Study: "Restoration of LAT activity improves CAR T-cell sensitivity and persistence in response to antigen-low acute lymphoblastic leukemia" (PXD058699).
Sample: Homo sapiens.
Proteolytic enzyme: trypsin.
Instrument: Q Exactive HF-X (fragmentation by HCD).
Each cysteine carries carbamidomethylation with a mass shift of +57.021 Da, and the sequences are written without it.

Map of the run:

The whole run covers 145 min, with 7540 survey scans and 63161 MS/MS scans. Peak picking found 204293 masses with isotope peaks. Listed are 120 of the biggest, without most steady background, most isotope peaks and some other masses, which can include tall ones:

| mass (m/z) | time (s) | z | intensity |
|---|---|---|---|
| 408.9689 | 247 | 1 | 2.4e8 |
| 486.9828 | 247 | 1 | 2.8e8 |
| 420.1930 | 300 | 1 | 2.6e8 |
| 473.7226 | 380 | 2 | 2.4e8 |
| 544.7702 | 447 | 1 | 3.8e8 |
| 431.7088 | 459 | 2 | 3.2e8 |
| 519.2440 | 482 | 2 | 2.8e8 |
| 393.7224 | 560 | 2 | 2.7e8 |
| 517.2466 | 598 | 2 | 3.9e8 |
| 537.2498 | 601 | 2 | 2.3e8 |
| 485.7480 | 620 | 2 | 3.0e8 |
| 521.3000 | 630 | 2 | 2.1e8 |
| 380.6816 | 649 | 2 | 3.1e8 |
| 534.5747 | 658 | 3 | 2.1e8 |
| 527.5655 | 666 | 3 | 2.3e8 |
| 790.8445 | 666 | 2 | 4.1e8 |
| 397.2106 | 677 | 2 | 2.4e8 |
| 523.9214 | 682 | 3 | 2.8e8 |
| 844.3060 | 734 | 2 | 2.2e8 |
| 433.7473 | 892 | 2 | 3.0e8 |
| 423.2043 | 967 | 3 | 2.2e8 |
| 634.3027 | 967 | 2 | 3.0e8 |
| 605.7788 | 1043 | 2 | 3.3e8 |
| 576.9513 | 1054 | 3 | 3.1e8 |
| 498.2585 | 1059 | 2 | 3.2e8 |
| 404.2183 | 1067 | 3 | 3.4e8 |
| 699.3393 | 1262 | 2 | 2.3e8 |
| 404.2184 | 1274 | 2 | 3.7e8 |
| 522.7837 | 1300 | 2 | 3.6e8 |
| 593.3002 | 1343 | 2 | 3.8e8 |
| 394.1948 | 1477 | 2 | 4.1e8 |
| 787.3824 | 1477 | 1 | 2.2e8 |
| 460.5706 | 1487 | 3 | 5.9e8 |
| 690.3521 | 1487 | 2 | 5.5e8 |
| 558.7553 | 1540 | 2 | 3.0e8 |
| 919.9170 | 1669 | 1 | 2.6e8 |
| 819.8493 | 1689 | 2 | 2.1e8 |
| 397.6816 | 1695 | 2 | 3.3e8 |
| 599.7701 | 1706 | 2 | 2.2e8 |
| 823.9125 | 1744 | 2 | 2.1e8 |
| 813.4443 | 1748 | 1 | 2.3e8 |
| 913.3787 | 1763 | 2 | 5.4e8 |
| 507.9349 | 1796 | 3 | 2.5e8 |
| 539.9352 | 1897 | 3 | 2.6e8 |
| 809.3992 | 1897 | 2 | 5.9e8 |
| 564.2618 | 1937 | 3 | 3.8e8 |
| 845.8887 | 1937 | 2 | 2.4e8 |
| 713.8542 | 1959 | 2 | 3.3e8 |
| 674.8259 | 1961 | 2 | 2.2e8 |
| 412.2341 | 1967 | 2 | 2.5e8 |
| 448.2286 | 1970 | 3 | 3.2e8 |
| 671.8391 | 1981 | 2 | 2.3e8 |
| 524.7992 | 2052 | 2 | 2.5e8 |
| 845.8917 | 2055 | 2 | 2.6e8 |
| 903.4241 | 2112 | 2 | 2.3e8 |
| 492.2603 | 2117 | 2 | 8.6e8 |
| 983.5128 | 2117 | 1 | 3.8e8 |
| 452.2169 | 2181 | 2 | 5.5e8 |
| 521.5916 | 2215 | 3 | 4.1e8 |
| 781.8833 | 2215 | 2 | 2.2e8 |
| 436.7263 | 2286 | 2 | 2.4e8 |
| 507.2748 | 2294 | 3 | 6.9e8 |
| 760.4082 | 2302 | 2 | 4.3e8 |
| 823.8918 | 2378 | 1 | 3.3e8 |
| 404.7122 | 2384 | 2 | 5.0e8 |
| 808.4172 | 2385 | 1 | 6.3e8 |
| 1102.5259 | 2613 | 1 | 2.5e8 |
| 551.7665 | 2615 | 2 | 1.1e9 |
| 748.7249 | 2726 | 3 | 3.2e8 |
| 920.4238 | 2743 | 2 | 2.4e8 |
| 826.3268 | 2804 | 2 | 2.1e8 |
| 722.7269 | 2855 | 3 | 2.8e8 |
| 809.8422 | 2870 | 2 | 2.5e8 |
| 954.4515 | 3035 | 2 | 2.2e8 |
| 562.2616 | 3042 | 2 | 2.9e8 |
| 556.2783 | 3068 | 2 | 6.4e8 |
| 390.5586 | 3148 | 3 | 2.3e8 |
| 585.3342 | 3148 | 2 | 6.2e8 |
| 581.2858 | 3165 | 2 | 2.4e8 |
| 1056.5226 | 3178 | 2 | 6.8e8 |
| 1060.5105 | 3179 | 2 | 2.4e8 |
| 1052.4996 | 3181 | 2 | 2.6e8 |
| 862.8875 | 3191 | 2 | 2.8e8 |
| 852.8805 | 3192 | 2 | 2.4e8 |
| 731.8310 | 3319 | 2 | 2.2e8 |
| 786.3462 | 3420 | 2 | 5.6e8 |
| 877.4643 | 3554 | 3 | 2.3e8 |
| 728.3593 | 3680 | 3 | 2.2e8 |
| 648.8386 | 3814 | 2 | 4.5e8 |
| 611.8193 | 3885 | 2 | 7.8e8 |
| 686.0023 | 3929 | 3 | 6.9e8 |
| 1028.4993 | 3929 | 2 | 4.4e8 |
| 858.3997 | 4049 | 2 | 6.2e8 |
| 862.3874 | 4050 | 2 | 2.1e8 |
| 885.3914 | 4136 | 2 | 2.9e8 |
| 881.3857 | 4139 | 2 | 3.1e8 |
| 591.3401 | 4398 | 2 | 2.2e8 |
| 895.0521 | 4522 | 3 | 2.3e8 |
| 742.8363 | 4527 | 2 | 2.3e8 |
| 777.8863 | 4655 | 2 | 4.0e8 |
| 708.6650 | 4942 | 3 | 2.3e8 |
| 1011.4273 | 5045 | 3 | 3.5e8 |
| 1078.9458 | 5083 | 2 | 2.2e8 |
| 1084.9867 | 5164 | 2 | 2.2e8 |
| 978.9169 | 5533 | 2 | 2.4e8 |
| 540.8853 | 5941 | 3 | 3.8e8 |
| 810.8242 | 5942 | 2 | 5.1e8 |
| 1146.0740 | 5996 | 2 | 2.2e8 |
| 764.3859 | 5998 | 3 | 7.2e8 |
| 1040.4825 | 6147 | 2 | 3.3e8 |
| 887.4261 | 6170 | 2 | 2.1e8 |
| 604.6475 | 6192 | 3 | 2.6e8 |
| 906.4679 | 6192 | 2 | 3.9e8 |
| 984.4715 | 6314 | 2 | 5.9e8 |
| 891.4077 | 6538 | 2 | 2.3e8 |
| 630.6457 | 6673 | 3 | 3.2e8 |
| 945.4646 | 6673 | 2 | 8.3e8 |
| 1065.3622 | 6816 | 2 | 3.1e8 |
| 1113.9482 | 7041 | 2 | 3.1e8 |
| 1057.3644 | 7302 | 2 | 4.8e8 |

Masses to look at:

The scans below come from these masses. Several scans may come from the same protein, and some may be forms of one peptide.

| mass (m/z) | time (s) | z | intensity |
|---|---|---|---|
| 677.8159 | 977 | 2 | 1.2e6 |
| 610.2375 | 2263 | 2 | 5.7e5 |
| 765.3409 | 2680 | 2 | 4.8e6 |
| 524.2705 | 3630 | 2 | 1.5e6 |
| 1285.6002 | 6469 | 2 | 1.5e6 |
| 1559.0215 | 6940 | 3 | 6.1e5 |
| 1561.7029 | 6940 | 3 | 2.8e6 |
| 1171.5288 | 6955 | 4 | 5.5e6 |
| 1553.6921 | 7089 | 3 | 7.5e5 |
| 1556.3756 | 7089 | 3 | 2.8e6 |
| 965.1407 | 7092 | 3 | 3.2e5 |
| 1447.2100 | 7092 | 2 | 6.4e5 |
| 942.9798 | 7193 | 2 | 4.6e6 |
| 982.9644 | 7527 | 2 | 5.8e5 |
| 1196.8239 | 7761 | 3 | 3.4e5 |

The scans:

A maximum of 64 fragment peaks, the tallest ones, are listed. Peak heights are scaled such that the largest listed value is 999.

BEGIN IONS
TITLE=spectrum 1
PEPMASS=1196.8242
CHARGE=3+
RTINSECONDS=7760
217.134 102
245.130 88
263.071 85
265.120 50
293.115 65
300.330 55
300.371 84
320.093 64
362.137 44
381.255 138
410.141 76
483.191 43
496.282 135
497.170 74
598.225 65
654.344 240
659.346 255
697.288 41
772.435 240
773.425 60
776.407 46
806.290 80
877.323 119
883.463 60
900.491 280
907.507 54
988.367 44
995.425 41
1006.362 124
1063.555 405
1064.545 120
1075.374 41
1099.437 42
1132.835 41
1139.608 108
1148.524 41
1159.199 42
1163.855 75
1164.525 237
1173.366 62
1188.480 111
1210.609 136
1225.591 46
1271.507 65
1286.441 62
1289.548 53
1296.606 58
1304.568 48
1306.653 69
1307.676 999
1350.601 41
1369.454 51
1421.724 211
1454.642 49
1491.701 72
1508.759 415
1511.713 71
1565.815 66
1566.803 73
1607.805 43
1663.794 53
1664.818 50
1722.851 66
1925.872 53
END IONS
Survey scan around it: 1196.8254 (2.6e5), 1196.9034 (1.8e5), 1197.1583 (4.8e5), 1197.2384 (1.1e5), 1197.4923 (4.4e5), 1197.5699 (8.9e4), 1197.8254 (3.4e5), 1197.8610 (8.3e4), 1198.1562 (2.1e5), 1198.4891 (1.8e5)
Annotated peaks: y3 +TVR[Label:13C(6)] = 381.255, y4 +D = 496.282, y5 +Y = 659.346, y6 +L = 772.435, y7 +Q = 900.491, y8 +Y = 1063.555, y9 +F = 1210.609, y10 +P = 1307.676, y10²⁺ = 654.344, y11 +N = 1421.724, y12 +S = 1508.759, y13 +V = 1607.805, y14 +D = 1722.851, b2 +YE = 293.115, y7-NH3 = 883.463, y12-NH3 = 1491.701, b7-H3PO4 = 806.290, b8-H3PO4 = 877.323, b9-H3PO4 = 1006.362, b10-H3PO4 = 1173.366, b11-H3PO4 = 1286.441, a2 = 265.120, int. PF-CO = 217.134, int. PF = 245.130, int. M[Oxidation]D = 263.071, int. M[Oxidation]DV = 362.137, int. FM[Oxidation]D = 410.141, int. TSFM[Oxidation] = 483.191, int. SFM[Oxidation]D = 497.170
Peptide call: YEEGES[Phospho]EAES[Phospho]ITSFM[Oxidation]DVSNPFYQLYDTVR[Label:13C(6)]
Certainty: uncertain
Other candidates: YEEGES[Phospho]EAESITS[Phospho]FM[Oxidation]DVSNPFYQLYDTVR[Label:13C(6)] (outside chance); YEEGES[Phospho]EAESIT[Phospho]SFM[Oxidation]DVSNPFYQLYDTVR[Label:13C(6)] (outside chance)
Source protein: Protein polybromo-1 (PBRM1, Q86U86)

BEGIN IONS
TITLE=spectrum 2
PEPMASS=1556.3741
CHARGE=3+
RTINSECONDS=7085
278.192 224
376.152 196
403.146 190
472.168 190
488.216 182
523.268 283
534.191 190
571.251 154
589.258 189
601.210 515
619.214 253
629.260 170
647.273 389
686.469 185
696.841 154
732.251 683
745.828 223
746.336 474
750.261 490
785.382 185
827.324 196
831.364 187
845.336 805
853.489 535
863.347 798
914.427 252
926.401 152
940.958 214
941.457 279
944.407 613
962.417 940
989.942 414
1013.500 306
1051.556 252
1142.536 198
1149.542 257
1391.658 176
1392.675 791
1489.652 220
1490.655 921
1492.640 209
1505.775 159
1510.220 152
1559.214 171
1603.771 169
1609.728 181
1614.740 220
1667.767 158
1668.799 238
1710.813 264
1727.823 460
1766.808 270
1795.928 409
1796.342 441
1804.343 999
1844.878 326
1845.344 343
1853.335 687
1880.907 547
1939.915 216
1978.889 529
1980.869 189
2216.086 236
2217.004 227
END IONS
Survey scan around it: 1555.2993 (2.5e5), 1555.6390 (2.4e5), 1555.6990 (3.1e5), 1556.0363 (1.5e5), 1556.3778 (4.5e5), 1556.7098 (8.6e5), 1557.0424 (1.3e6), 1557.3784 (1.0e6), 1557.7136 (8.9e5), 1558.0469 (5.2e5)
Annotated peaks: y4 = 523.268, y7 +PTK[Label:2H(4)] = 853.489, y9 +ES[Phospho] = 1149.542, y12 +PED = 1490.655, y12²⁺ = 745.828, y14 +YL = 1766.808, y16 +PD = 1978.889, y16²⁺ = 989.942, y26²⁺ = 1559.214, y27²⁺ +T = 1609.728, y31²⁺ = 1853.335, b6 = 619.214, b7 +M = 750.261, b8 +L = 863.347, b9 +V = 962.417, y9-H3PO4 = 1051.556, y12-H3PO4 = 1392.675, y12-H3PO4²⁺ = 696.841, y13-H3PO4 = 1505.775, y16-H3PO4 = 1880.907, y16-H3PO4²⁺ = 940.958, y26-H3PO4²⁺ = 1510.220, y31-H3PO4²⁺ = 1804.343, y38-H2O²⁺ = 2217.004, b5-H2O = 472.168, b6-H2O = 601.210, b7-H2O = 732.251, b8-H2O = 845.336, b9-H2O = 944.407, int. PDY = 376.152, int. ESGE = 403.146, int. PFQD = 488.216, int. PFQDT = 589.258, y16-H3PO4²⁺ 13C = 941.457
Peptide call: SESGEEMLVPFQDTPVEVEQNTELPDYLPEDES[Phospho]PTK[Label:2H(4)]EQDK[Label:2H(4)]
Certainty: probable
Other candidates: none found
Source protein: Armadillo repeat-containing protein 1 (ARMC1, Q9NVT9)

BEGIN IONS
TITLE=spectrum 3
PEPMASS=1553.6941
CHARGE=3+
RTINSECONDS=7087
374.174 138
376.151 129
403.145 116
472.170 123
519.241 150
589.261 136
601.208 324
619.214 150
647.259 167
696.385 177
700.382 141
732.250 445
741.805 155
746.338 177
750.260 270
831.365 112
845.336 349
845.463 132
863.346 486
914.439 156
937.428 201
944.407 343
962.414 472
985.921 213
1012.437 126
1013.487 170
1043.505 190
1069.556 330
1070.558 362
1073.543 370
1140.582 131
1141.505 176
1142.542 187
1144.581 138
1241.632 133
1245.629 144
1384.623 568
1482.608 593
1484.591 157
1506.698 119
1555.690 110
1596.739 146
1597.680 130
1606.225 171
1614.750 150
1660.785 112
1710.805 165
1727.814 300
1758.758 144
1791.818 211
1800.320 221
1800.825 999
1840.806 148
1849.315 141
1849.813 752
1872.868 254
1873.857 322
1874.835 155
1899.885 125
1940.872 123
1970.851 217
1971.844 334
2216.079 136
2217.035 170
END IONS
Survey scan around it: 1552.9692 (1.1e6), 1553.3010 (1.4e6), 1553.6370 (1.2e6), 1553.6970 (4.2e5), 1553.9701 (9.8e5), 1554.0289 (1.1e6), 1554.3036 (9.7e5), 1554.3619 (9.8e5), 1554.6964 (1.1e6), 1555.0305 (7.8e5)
Compared with scan 2, this peptide measures about 8.04 Da lighter. Shared peaks include that scan's b6, b7, b8 and b9. Shifted by that mass, divided by the ion's charge: scan 2's y12 to 1482.608, y12²⁺ to 741.805, y14 to 1758.758, y16 to 1970.851, y16²⁺ to 985.921.
Annotated peaks: y4 = 519.241, y8 = 1012.437, y12 = 1482.608, y12²⁺ = 741.805, y14 +YL = 1758.758, y16 +PD = 1970.851, y16²⁺ = 985.921, y30²⁺ = 1800.825, y31²⁺ +P = 1849.315, b6 = 619.214, b7 +M = 750.260, b8 +L = 863.346, b9 +V = 962.414, y9-H3PO4 = 1043.505, y12-H3PO4 = 1384.623, y14-H3PO4 = 1660.785, y16-H3PO4 = 1872.868, y27-H2O²⁺ = 1596.739, y30-H2O²⁺ = 1791.818, y31-H3PO4²⁺ = 1800.320, y31-NH3²⁺ = 1840.806, b5-H2O = 472.170, b6-H2O = 601.208, b7-H2O = 732.250, b8-H2O = 845.336, b9-H2O = 944.407, int. EML = 374.174, int. PDY = 376.151, int. ESGE = 403.145, int. PFQDT = 589.261, y16-H3PO4 13C = 1873.857, y16 13C = 1971.844
Peptide call: SESGEEMLVPFQDTPVEVEQNTELPDYLPEDES[Phospho]PTKEQDK
Certainty: favoured
Other candidates: SESGEEMLVPFQDTPVEVEQNTELPDYLPEDESPT[Phospho]KEQDK (outside chance)
Source protein: Armadillo repeat-containing protein 1 (ARMC1, Q9NVT9)

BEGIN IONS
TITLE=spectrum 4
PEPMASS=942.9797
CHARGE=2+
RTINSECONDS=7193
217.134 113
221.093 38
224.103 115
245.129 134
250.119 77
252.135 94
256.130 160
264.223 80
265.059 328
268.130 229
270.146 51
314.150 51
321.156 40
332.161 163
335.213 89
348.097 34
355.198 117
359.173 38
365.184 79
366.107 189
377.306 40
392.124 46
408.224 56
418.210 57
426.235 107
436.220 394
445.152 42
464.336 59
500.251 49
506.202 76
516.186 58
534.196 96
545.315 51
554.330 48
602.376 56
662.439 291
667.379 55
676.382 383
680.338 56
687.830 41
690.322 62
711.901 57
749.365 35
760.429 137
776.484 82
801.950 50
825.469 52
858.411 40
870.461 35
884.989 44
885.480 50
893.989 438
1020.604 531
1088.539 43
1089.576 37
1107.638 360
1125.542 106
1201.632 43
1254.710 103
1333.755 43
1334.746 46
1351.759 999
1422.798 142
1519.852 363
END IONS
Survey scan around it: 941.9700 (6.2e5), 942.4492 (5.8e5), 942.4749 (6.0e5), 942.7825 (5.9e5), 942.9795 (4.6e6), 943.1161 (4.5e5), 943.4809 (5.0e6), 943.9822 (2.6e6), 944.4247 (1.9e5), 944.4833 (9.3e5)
Annotated peaks: y2 +IK[Label:2H(4)] = 264.223, y3 +L = 377.306, y4 +S = 464.336, y6 +PT = 662.439, y7 +N = 776.484, y9 +PF = 1020.604, y10 +S = 1107.638, y11 +F = 1254.710, y12 +P = 1351.759, y12²⁺ = 676.382, y13 +A = 1422.798, y13²⁺ = 711.901, y14 +P = 1519.852, y14²⁺ = 760.429, b2 +S[Phospho]P = 265.059, b3 +T = 366.107, b5 +PA = 534.196, y10-H2O²⁺ = 545.315, y12-H2O = 1333.755, y12-H2O²⁺ = 667.379, y15-H2O²⁺ = 801.950, b3-H3PO4 = 268.130, b3-H2O = 348.097, b4-H3PO4 = 365.184, b4-H2O = 445.152, b5-H3PO4 = 436.220, b5-H2O = 516.186, b7-H3PO4 = 680.338, b11-H3PO4 = 1125.542, a5 = 506.202, precursor-H3PO4²⁺ = 893.989, int. PF-CO = 217.134, int. PF = 245.129, int. TPA-H2O = 252.135, int. TPA = 270.146, int. PFS-H2O = 314.150, int. PFS = 332.161, int. PFN = 359.173, int. PAPFS = 500.251, int. PFSPFN = 690.322
Peptide call: S[Phospho]PTPAPFSPFNPTSLIK[Label:2H(4)]
Certainty: secure
Other candidates: none found
Source protein: ETS-related transcription factor Elf-4 (ELF4, Q99607)

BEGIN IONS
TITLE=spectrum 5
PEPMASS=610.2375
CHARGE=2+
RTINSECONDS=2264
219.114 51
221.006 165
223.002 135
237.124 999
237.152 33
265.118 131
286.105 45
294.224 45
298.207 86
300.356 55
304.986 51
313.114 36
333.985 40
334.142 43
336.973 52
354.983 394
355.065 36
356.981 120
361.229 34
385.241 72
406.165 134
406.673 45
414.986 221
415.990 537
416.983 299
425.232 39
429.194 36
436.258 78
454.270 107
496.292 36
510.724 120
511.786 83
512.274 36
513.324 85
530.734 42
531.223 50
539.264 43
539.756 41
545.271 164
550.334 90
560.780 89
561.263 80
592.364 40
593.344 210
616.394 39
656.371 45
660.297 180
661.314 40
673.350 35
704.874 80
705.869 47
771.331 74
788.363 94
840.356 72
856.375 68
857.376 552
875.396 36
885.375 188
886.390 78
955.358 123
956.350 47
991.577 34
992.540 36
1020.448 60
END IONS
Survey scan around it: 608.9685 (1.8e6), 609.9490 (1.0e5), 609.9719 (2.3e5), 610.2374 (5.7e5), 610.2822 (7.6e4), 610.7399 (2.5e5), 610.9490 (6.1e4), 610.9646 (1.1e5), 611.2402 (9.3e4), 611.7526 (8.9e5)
Annotated peaks: y2 +FK[Label:2H(4)] = 298.207, y3 +S = 385.241, y4 +C = 545.271, y5 +D = 660.297, y6 +Q = 788.363, y7 +S[Phospho] = 955.358, b2 +TY = 265.118, y6-NH3 = 771.331, y7-H3PO4 = 857.376, y7-H3PO4²⁺ = 429.194, y8-H3PO4 = 1020.448, y8-H3PO4²⁺ = 510.724, b3-H3PO4 = 334.142, a2 = 237.124
Peptide call: TYS[Phospho]QDCSFK[Label:2H(4)]
Certainty: secure
Other candidates: none found
Source protein: Protein polybromo-1 (PBRM1, Q86U86)

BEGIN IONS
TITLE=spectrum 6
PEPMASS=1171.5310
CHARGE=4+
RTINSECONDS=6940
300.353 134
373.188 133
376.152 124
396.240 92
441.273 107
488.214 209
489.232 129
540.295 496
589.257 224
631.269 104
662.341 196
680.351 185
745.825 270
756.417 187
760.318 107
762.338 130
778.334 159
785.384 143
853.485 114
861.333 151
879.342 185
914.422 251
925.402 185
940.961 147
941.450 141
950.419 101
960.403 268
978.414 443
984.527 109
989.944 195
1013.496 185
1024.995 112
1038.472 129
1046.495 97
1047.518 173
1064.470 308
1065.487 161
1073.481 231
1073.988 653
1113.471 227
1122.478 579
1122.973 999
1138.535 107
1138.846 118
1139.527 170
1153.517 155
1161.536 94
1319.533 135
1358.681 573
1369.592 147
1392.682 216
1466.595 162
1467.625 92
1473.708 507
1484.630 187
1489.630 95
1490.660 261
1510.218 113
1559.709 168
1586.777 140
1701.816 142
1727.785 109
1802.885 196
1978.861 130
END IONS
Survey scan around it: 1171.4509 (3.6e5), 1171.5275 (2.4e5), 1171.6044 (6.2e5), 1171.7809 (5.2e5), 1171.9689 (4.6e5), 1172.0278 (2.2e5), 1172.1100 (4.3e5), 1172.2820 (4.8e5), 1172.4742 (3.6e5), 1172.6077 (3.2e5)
Relative to scan 2, the neutral mass is about 15.99 Da heavier. Recurring here: that scan's y7, y12, y12²⁺, y16 and y16²⁺. Moved by the same mass: that scan's b8 to 879.342, b9 to 978.414.
Annotated peaks: y7 = 853.485, y12 = 1490.660, y12²⁺ = 745.825, y16 = 1978.861, y16²⁺ = 989.944, y17²⁺ +L = 1046.495, y19²⁺ +TE = 1161.536, y27³⁺ = 1073.481, b8 = 879.342, b9 +V = 978.414, y12-H3PO4 = 1392.682, y16-H3PO4²⁺ = 940.961, y26-H3PO4²⁺ = 1510.218, b8-H2O = 861.333, b9-H2O = 960.403, a9 = 950.419, int. PFQ = 373.188, int. PDY = 376.152, int. PFQD = 488.214, int. LPDY = 489.232
Peptide call: SESGEEM[Oxidation]LVPFQDTPVEVEQNTELPDYLPEDES[Phospho]PTK[Label:2H(4)]EQDK[Label:2H(4)]
Certainty: uncertain
Other candidates: none found
Source protein: Armadillo repeat-containing protein 1 (ARMC1, Q9NVT9), if the peptide is right

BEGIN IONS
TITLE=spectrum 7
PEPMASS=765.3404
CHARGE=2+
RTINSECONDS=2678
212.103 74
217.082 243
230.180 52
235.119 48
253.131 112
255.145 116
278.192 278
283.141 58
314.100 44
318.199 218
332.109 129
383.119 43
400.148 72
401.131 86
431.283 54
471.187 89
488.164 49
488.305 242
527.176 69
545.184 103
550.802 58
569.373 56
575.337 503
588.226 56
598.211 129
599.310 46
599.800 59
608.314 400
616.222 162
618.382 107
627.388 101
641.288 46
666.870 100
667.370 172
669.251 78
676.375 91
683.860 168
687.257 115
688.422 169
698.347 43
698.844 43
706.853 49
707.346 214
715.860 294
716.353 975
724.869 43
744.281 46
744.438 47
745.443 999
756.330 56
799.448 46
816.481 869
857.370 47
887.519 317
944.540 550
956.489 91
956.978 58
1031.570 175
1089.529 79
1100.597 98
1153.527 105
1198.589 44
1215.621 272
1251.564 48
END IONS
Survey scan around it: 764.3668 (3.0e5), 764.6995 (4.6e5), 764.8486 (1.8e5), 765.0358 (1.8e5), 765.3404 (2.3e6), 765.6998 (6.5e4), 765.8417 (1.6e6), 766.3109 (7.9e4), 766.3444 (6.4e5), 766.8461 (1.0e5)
Annotated peaks: y2 +HR[Label:13C(6)] = 318.199, y3 +L = 431.283, y4 +G = 488.305, y5 +S = 575.337, y6 +L = 688.422, y7 +G = 745.443, y8 +A = 816.481, y9 +A = 887.519, y10 +G = 944.540, y11 +S = 1031.570, b2 +SE = 217.082, b3 +D = 332.109, y8-NH3 = 799.448, y12-H3PO4 = 1100.597, y12-H3PO4²⁺ = 550.802, y13-H3PO4 = 1215.621, y13-H3PO4²⁺ = 608.314, b3-H2O = 314.100, b4-H3PO4 = 401.131, b5-H3PO4 = 488.164, b6-H3PO4 = 545.184, b7-H3PO4 = 616.222, b8-H3PO4 = 687.257, b9-H3PO4 = 744.281, b10-H3PO4 = 857.370, b14-H3PO4 = 1251.564, precursor-H3PO4²⁺ = 716.353, precursor-H2O²⁺ = 756.330
Peptide call: SEDS[Phospho]SGAAGLSGLHR[Label:13C(6)]
Certainty: probable
Other candidates: none found
Source protein: Protein polybromo-1 (PBRM1, Q86U86)

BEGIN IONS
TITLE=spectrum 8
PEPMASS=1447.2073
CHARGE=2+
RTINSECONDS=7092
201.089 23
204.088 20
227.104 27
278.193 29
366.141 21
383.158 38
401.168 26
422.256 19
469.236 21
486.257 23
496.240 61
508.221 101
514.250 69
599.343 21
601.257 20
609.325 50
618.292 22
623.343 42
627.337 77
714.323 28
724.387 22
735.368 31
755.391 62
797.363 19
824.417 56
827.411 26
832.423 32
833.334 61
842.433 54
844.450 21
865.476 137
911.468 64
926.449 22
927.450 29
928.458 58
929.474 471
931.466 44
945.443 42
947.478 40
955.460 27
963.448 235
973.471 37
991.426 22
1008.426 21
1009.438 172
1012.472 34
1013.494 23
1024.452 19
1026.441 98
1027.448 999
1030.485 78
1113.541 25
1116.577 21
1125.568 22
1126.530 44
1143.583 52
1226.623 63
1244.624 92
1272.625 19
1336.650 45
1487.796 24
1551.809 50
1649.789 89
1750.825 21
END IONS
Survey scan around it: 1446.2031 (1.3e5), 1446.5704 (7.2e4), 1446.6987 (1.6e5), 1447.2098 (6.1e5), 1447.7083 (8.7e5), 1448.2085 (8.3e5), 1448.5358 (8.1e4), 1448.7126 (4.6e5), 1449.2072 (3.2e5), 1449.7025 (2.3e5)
Annotated peaks: y4 = 422.256, y7 +PM[Oxidation]S[Phospho] = 833.334, y9 +PP = 1027.448, y10 +V = 1126.530, y12 +PI = 1336.650, y15 +PES = 1649.789, y16 +T = 1750.825, b2 +EA = 201.089, b4 +EA = 401.168, b5 +L = 514.250, b6 +L = 627.337, b7 +Q = 755.391, b8 +S = 842.433, b9 +M = 973.471, b10 +G = 1030.485, b11 +L = 1143.583, b12 +T = 1244.624, y7-H3PO4 = 735.368, y8-H3PO4 = 832.423, y9-H3PO4 = 929.474, y9-CH4SO = 963.448, y9-H2O = 1009.438, y15-H3PO4 = 1551.809, b4-H2O = 383.158, b5-H2O = 496.240, b6-H2O = 609.325, b8-H2O = 824.417, b9-H2O = 955.460, b10-H2O = 1012.472, b11-H2O = 1125.568, b12-H2O = 1226.623, a5 = 486.257, a6 = 599.343, int. PE = 227.104, int. PESPIV = 623.343
Peptide call: EAEALLQSMGLTPESPIVPPPM[Oxidation]S[Phospho]PSSK[Label:2H(4)]
Certainty: probable
Other candidates: none found
Source protein: Isoform 2B of Cytoplasmic dynein 1 intermediate chain 2 (DYNC1I2, Q13409-2)

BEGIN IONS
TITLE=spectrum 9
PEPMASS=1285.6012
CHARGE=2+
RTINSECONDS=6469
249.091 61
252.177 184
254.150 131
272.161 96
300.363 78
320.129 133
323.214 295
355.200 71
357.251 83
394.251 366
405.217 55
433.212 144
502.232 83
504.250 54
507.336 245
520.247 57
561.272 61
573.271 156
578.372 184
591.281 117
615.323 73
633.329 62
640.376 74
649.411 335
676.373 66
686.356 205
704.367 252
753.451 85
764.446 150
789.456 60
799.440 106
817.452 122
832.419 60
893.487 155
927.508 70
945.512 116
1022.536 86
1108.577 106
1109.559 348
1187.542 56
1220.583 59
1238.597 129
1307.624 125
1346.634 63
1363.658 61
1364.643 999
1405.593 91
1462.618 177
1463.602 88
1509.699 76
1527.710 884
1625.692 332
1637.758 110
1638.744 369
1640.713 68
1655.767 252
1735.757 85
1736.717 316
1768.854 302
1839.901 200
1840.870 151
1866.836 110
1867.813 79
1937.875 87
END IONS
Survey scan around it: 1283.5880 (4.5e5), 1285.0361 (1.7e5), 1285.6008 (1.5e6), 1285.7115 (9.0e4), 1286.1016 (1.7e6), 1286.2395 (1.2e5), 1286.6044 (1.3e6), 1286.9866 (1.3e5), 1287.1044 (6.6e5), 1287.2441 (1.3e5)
Annotated peaks: y2 +AR[Label:13C(6)] = 252.177, y3 +A = 323.214, y4 +A = 394.251, y5 +L = 507.336, y6 +A = 578.372, y7 +A = 649.411, y8 +D = 764.446, y9 +E = 893.487, y10 +E = 1022.536, y11 +S = 1109.559, y12 +E = 1238.597, y13 +S[Phospho] = 1405.593, y14 +G = 1462.618, y15 +Y = 1625.692, y17 +LQ = 1866.836, y18 +A = 1937.875, b3 +LSA = 272.161, b6 +ITM[Oxidation] = 633.329, b7 +A = 704.367, b8 +L = 817.452, b9 +Q = 945.512, b10 +Y = 1108.577, y12-H2O = 1220.583, y13-H3PO4 = 1307.624, y14-H3PO4 = 1364.643, y15-H3PO4 = 1527.710, y16-H3PO4 = 1655.767, y16-NH3 = 1736.717, y17-H3PO4 = 1768.854, y18-H3PO4 = 1839.901, b3-H2O = 254.150, b6-H2O = 615.323, b7-H2O = 686.356, b8-CH4SO = 753.451, b8-H2O = 799.440, b9-H2O = 927.508, b13-H3PO4 = 1363.658, a7 = 676.373, a8 = 789.456, int. TM[Oxidation] = 249.091, int. TM[Oxidation]A = 320.129, int. LQY = 405.217, int. AITM[Oxidation] = 433.212
Peptide call: LSAITM[Oxidation]ALQYGS[Phospho]ESEEDAALAAAR[Label:13C(6)]
Certainty: secure
Other candidates: none found
Source protein: Protein polybromo-1 (PBRM1, Q86U86)

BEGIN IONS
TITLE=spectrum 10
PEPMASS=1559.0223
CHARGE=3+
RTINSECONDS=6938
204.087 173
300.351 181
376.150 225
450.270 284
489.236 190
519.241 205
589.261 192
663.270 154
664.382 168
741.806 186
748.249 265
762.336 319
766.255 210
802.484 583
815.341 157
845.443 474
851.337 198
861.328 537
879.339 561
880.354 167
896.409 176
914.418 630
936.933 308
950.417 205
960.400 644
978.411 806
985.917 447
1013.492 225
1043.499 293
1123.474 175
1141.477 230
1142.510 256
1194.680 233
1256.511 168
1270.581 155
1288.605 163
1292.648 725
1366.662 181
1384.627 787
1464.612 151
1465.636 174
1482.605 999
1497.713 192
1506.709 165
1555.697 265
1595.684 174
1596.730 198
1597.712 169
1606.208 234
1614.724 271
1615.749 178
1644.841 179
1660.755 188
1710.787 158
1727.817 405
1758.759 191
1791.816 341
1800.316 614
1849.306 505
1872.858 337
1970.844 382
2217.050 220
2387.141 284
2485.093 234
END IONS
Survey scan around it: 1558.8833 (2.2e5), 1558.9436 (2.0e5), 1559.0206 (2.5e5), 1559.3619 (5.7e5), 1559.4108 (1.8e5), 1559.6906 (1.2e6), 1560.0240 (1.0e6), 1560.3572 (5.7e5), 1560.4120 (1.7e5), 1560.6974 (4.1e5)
Annotated peaks: y4 = 519.241, y7 +PTK = 845.443, y9 +ES[Phospho] = 1141.477, y10 +D = 1256.511, y12 +PE = 1482.605, y12²⁺ = 741.806, y13 +L = 1595.684, y14 +Y = 1758.759, y16 +PD = 1970.844, y16²⁺ = 985.917, y31²⁺ = 1849.306, b7 = 766.255, b8 +L = 879.339, b9 +V = 978.411, b13 = 1465.636, y9-H3PO4 = 1043.499, y9-H2O = 1123.474, y12-H3PO4 = 1384.627, y12-H2O = 1464.612, y13-H3PO4 = 1497.713, y14-H3PO4 = 1660.755, y16-H3PO4 = 1872.858, y16-H3PO4²⁺ = 936.933, y27-H2O²⁺ = 1596.730, y30-H2O²⁺ = 1791.816, y31-H3PO4²⁺ = 1800.316, b7-H2O = 748.249, b8-CH4SO = 815.341, b8-H2O = 861.328, b9-CH4SO = 914.418, b9-H2O = 960.400, a9 = 950.417, int. PDY = 376.150, int. EM[Oxidation]LV = 489.236, int. PFQDT = 589.261
Peptide call: SESGEEM[Oxidation]LVPFQDTPVEVEQNTELPDYLPEDES[Phospho]PTKEQDK
Certainty: probable
Other candidates: none found
Source protein: Armadillo repeat-containing protein 1 (ARMC1, Q9NVT9)

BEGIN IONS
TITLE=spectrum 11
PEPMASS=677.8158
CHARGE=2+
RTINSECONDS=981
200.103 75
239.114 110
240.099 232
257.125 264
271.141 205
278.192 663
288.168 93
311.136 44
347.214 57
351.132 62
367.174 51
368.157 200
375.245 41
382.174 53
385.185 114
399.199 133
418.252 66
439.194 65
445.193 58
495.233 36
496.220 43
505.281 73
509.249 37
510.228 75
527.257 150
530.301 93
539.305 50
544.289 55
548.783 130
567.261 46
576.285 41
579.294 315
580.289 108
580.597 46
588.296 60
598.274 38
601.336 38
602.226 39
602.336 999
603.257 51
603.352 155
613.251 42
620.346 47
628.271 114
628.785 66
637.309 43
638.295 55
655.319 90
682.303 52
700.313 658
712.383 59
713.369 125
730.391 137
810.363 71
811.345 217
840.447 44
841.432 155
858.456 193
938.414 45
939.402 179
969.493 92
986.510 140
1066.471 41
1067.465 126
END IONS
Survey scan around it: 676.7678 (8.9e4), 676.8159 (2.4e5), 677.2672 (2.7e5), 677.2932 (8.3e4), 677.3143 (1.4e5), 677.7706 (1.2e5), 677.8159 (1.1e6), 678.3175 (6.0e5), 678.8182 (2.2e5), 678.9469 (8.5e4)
Annotated peaks: y2 +PR[Label:13C(6)] = 278.192, y3 +S[Phospho] = 445.193, y5 +SA = 603.257, y6 +P = 700.313, b3 +AAQ = 271.141, b4 +Q = 399.199, b5 +Q = 527.257, b6 +Q = 655.319, y3-H3PO4 = 347.214, y4-H3PO4 = 418.252, y5-H3PO4 = 505.281, y6-H3PO4 = 602.336, y6-H2O = 682.303, y7-H3PO4 = 730.391, y7-H2O = 810.363, y7-NH3 = 811.345, y8-H3PO4 = 858.456, y8-H2O = 938.414, y8-NH3 = 939.402, y9-H3PO4 = 986.510, y9-H2O = 1066.471, y9-NH3 = 1067.465, y10-NH3²⁺ = 598.274, b4-NH3 = 382.174, b5-H2O = 509.249, b5-NH3 = 510.228, b6-H2O = 637.309, b6-NH3 = 638.295, int. AQ = 200.103, int. QQ = 257.125, int. QQQ = 385.185
Peptide call: AAQQQQPSAS[Phospho]PR[Label:13C(6)]
Certainty: secure
Other candidates: none found
Source protein: Protein polybromo-1 (PBRM1, Q86U86)

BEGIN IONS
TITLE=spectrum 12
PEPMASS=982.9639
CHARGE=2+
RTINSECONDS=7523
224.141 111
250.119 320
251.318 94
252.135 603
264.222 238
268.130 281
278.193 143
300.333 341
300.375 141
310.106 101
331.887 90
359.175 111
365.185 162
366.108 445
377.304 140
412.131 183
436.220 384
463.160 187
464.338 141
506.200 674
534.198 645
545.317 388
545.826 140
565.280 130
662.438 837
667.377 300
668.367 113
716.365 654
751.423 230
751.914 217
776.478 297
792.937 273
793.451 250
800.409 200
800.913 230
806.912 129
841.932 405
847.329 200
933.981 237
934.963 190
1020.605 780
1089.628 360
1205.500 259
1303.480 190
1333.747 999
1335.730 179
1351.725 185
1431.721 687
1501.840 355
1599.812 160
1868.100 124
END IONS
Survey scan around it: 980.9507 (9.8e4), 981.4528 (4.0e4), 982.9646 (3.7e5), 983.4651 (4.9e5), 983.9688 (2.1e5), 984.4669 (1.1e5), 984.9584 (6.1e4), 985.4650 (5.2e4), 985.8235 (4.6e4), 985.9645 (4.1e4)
Against scan 4, the neutral mass is about 79.97 Da heavier. Recurring here: scan 4's b3, b5, y2, y3, y4, y6, y7 and y9. Shifted by that mass, divided by the ion's charge: scan 4's y12 to 1431.721, y12²⁺ to 716.365, y14 to 1599.812, y14²⁺ to 800.409.
Annotated peaks: y2 +IK[Label:2H(4)] = 264.222, y3 +L = 377.304, y4 +S = 464.338, y6 +PT = 662.438, y7 +N = 776.478, y9 +PF = 1020.605, y12 +PFS[Phospho] = 1431.721, y12²⁺ = 716.365, y14 +PA = 1599.812, y14²⁺ = 800.409, b3 +S[Phospho]PT = 366.108, b4 +P = 463.160, b5 +A = 534.198, b11 = 1303.480, y10-H3PO4 = 1089.628, y10-H3PO4²⁺ = 545.317, y12-H3PO4 = 1333.747, y12-H3PO4²⁺ = 667.377, y14-H3PO4 = 1501.840, y14-H3PO4²⁺ = 751.423, y15-H2O²⁺ = 841.932, b3-H3PO4 = 268.130, b4-H3PO4 = 365.185, b5-H3PO4 = 436.220, b11-H3PO4 = 1205.500, a5 = 506.200, y14²⁺ 13C = 800.913
Peptide call: S[Phospho]PTPAPFS[Phospho]PFNPTSLIK[Label:2H(4)]
Certainty: favoured
Other candidates: SPT[Phospho]PAPFS[Phospho]PFNPTSLIK[Label:2H(4)] (outside chance)
Source protein: ETS-related transcription factor Elf-4 (ELF4, Q99607)

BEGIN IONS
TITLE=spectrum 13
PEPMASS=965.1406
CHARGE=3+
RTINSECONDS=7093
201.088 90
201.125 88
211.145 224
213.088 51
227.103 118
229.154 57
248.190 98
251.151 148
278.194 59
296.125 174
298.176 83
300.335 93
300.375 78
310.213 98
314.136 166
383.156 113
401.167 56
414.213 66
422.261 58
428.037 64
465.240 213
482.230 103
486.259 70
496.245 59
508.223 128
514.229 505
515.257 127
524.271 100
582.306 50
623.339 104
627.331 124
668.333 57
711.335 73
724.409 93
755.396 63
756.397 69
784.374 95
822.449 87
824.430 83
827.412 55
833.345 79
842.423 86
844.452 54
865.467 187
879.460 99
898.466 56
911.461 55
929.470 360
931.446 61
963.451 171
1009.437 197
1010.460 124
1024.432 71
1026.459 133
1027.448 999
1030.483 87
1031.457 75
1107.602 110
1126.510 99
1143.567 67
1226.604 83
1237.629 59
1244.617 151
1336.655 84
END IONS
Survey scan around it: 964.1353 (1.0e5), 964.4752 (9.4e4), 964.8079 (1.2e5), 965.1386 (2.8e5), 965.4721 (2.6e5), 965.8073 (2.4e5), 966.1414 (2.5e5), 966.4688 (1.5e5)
The same neutral mass as scan 8, in a different charge state and at about the same time. The peaks in common include that scan's b10, b11, b12, y4, y7, y9, y10 and y12.
Annotated peaks: y4 = 422.261, y7 +PM[Oxidation]S[Phospho] = 833.345, y9 +PP = 1027.448, y9²⁺ = 514.229, y10 +V = 1126.510, y12 +PI = 1336.655, b2 +EA = 201.088, b4 +EA = 401.167, b6 +LL = 627.331, b7 +Q = 755.396, b8 +S = 842.423, b10 +MG = 1030.483, b11 +L = 1143.567, b12 +T = 1244.617, y9-H3PO4 = 929.470, y9-CH4SO = 963.451, y9-H2O = 1009.437, y9-H3PO4²⁺ = 465.240, y9-CH4SO²⁺ = 482.230, b4-H2O = 383.156, b5-H2O = 496.245, b8-H2O = 824.430, b12-H2O = 1226.604, int. PI = 211.145, int. PE = 227.103, int. PES-H2O = 296.125, int. SPI = 298.176, int. PIV = 310.213, int. PES = 314.136, int. PESPI = 524.271, int. PESPIV = 623.339
Peptide call: EAEALLQSMGLTPESPIVPPPM[Oxidation]S[Phospho]PSSK[Label:2H(4)]
Certainty: probable
Other candidates: none found
Source protein: Isoform 2B of Cytoplasmic dynein 1 intermediate chain 2 (DYNC1I2, Q13409-2)

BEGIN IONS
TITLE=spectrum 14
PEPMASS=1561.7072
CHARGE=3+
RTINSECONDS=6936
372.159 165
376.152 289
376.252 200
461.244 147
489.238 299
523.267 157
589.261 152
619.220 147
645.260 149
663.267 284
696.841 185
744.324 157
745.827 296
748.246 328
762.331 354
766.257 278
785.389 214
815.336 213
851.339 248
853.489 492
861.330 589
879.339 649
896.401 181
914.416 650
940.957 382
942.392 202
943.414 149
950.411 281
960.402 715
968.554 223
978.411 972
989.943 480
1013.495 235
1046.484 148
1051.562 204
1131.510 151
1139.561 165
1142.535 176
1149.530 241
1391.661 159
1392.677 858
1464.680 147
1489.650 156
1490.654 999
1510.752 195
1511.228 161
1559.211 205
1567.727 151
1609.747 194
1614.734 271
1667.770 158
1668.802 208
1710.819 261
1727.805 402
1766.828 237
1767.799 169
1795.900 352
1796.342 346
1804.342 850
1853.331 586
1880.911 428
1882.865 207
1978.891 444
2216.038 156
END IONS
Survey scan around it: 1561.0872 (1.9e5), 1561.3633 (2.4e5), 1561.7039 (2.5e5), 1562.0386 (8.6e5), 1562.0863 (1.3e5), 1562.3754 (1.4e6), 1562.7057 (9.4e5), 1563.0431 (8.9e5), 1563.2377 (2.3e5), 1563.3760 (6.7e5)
Relative to scan 10, the neutral mass is about 8.05 Da heavier. Shared peaks include that scan's b7, b8 and b9. Shifted by that mass, divided by the ion's charge: scan 10's y7 to 853.489, y9 to 1149.530, y12 to 1490.654, y12²⁺ to 745.827, y16 to 1978.891.
Annotated peaks: y4 = 523.267, y7 +PTK[Label:2H(4)] = 853.489, y9 +ES[Phospho] = 1149.530, y12 +PED = 1490.654, y12²⁺ = 745.827, y16 = 1978.891, y16²⁺ = 989.943, y17²⁺ +L = 1046.484, y26²⁺ = 1559.211, y27²⁺ +T = 1609.747, y31²⁺ = 1853.331, b6 = 619.220, b7 +M[Oxidation] = 766.257, b8 +L = 879.339, b9 +V = 978.411, y9-H3PO4 = 1051.562, y9-H2O = 1131.510, y12-H3PO4 = 1392.677, y12-H3PO4²⁺ = 696.841, y16-H3PO4 = 1880.911, y16-H3PO4²⁺ = 940.957, y31-H3PO4²⁺ = 1804.342, b7-H2O = 748.246, b8-H2O = 861.330, b9-CH4SO = 914.416, b9-H2O = 960.402, a9 = 950.411, int. PDY = 376.152, int. EM[Oxidation]LV = 489.238, int. PFQDT = 589.261
Peptide call: SESGEEM[Oxidation]LVPFQDTPVEVEQNTELPDYLPEDES[Phospho]PTK[Label:2H(4)]EQDK[Label:2H(4)]
Certainty: probable
Other candidates: none found
Source protein: Armadillo repeat-containing protein 1 (ARMC1, Q9NVT9)

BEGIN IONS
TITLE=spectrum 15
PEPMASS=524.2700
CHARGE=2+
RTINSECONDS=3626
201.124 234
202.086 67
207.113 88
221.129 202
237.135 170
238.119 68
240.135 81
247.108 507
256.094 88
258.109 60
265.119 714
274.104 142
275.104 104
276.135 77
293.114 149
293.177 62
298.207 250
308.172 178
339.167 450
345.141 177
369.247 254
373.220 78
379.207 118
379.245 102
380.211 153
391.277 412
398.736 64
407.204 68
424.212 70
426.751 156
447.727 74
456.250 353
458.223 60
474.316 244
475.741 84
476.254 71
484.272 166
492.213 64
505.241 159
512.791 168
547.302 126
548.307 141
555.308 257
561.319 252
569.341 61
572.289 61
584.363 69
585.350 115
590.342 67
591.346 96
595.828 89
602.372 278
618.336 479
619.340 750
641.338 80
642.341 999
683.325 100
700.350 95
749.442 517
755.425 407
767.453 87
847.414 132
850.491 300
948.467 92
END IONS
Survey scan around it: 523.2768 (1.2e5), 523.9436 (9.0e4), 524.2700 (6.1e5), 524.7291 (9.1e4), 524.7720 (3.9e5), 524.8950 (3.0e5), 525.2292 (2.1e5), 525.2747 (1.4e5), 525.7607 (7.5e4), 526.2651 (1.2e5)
Annotated peaks: y2 +FK[Label:2H(4)] = 298.207, y3 +A = 369.247, y4 +D = 484.272, y5 +A = 555.308, y6 +S = 642.341, y7 +L = 755.425, b2 +EY = 293.114, b2-H2O = 275.104, a2 = 265.119, int. SAD-H2O = 256.094, int. ADA = 258.109, int. SAD = 274.104, int. SADA = 345.141
Peptide call: EYLSADAFK[Label:2H(4)]
Certainty: secure
Other candidates: none found
Source protein: Endoplasmic reticulum aminopeptidase 1 (ERAP1, Q9NZ08)

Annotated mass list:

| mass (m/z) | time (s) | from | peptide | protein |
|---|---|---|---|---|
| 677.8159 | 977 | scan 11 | AAQQQQPSAS[Phospho]PR[Label:13C(6)] | PBRM1 |
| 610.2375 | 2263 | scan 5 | TYS[Phospho]QDCSFK[Label:2H(4)] | PBRM1 |
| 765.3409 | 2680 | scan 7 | SEDS[Phospho]SGAAGLSGLHR[Label:13C(6)] | PBRM1 |
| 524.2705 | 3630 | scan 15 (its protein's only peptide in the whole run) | EYLSADAFK[Label:2H(4)] | ERAP1 (rests on one peptide) |
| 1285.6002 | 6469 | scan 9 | LSAITM[Oxidation]ALQYGS[Phospho]ESEEDAALAAAR[Label:13C(6)] | PBRM1 |
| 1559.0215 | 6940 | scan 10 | SESGEEM[Oxidation]LVPFQDTPVEVEQNTELPDYLPEDES[Phospho]PTKEQDK | ARMC1 |
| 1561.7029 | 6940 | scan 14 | SESGEEM[Oxidation]LVPFQDTPVEVEQNTELPDYLPEDES[Phospho]PTK[Label:2H(4)]EQDK[Label:2H(4)] | ARMC1 |
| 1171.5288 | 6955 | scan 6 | SESGEEM[Oxidation]LVPFQDTPVEVEQNTELPDYLPEDES[Phospho]PTK[Label:2H(4)]EQDK[Label:2H(4)] (uncertain) | ARMC1, if the peptide is right |
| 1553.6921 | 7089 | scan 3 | SESGEEMLVPFQDTPVEVEQNTELPDYLPEDES[Phospho]PTKEQDK (site uncertain) | ARMC1 |
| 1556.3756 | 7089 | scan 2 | SESGEEMLVPFQDTPVEVEQNTELPDYLPEDES[Phospho]PTK[Label:2H(4)]EQDK[Label:2H(4)] | ARMC1 |
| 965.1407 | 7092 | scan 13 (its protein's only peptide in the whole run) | EAEALLQSMGLTPESPIVPPPM[Oxidation]S[Phospho]PSSK[Label:2H(4)] | DYNC1I2 (rests on one peptide) |
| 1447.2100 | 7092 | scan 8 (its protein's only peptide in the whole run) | EAEALLQSMGLTPESPIVPPPM[Oxidation]S[Phospho]PSSK[Label:2H(4)] | DYNC1I2 (rests on one peptide) |
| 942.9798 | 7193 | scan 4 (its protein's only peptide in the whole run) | S[Phospho]PTPAPFSPFNPTSLIK[Label:2H(4)] | ELF4 (rests on one peptide) |
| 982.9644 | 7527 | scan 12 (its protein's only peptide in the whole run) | S[Phospho]PTPAPFS[Phospho]PFNPTSLIK[Label:2H(4)] (site uncertain) | ELF4 (rests on one peptide) |
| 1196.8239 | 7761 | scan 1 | YEEGES[Phospho]EAES[Phospho]ITSFM[Oxidation]DVSNPFYQLYDTVR[Label:13C(6)] (site uncertain) | PBRM1 |

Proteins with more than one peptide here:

- Scans 1, 5, 7, 9 and 11: 5 peptides of Protein polybromo-1 (PBRM1, Q86U86). These scans cover residues 342-394, 931-954 and 1444-1455 of its 1689 residues.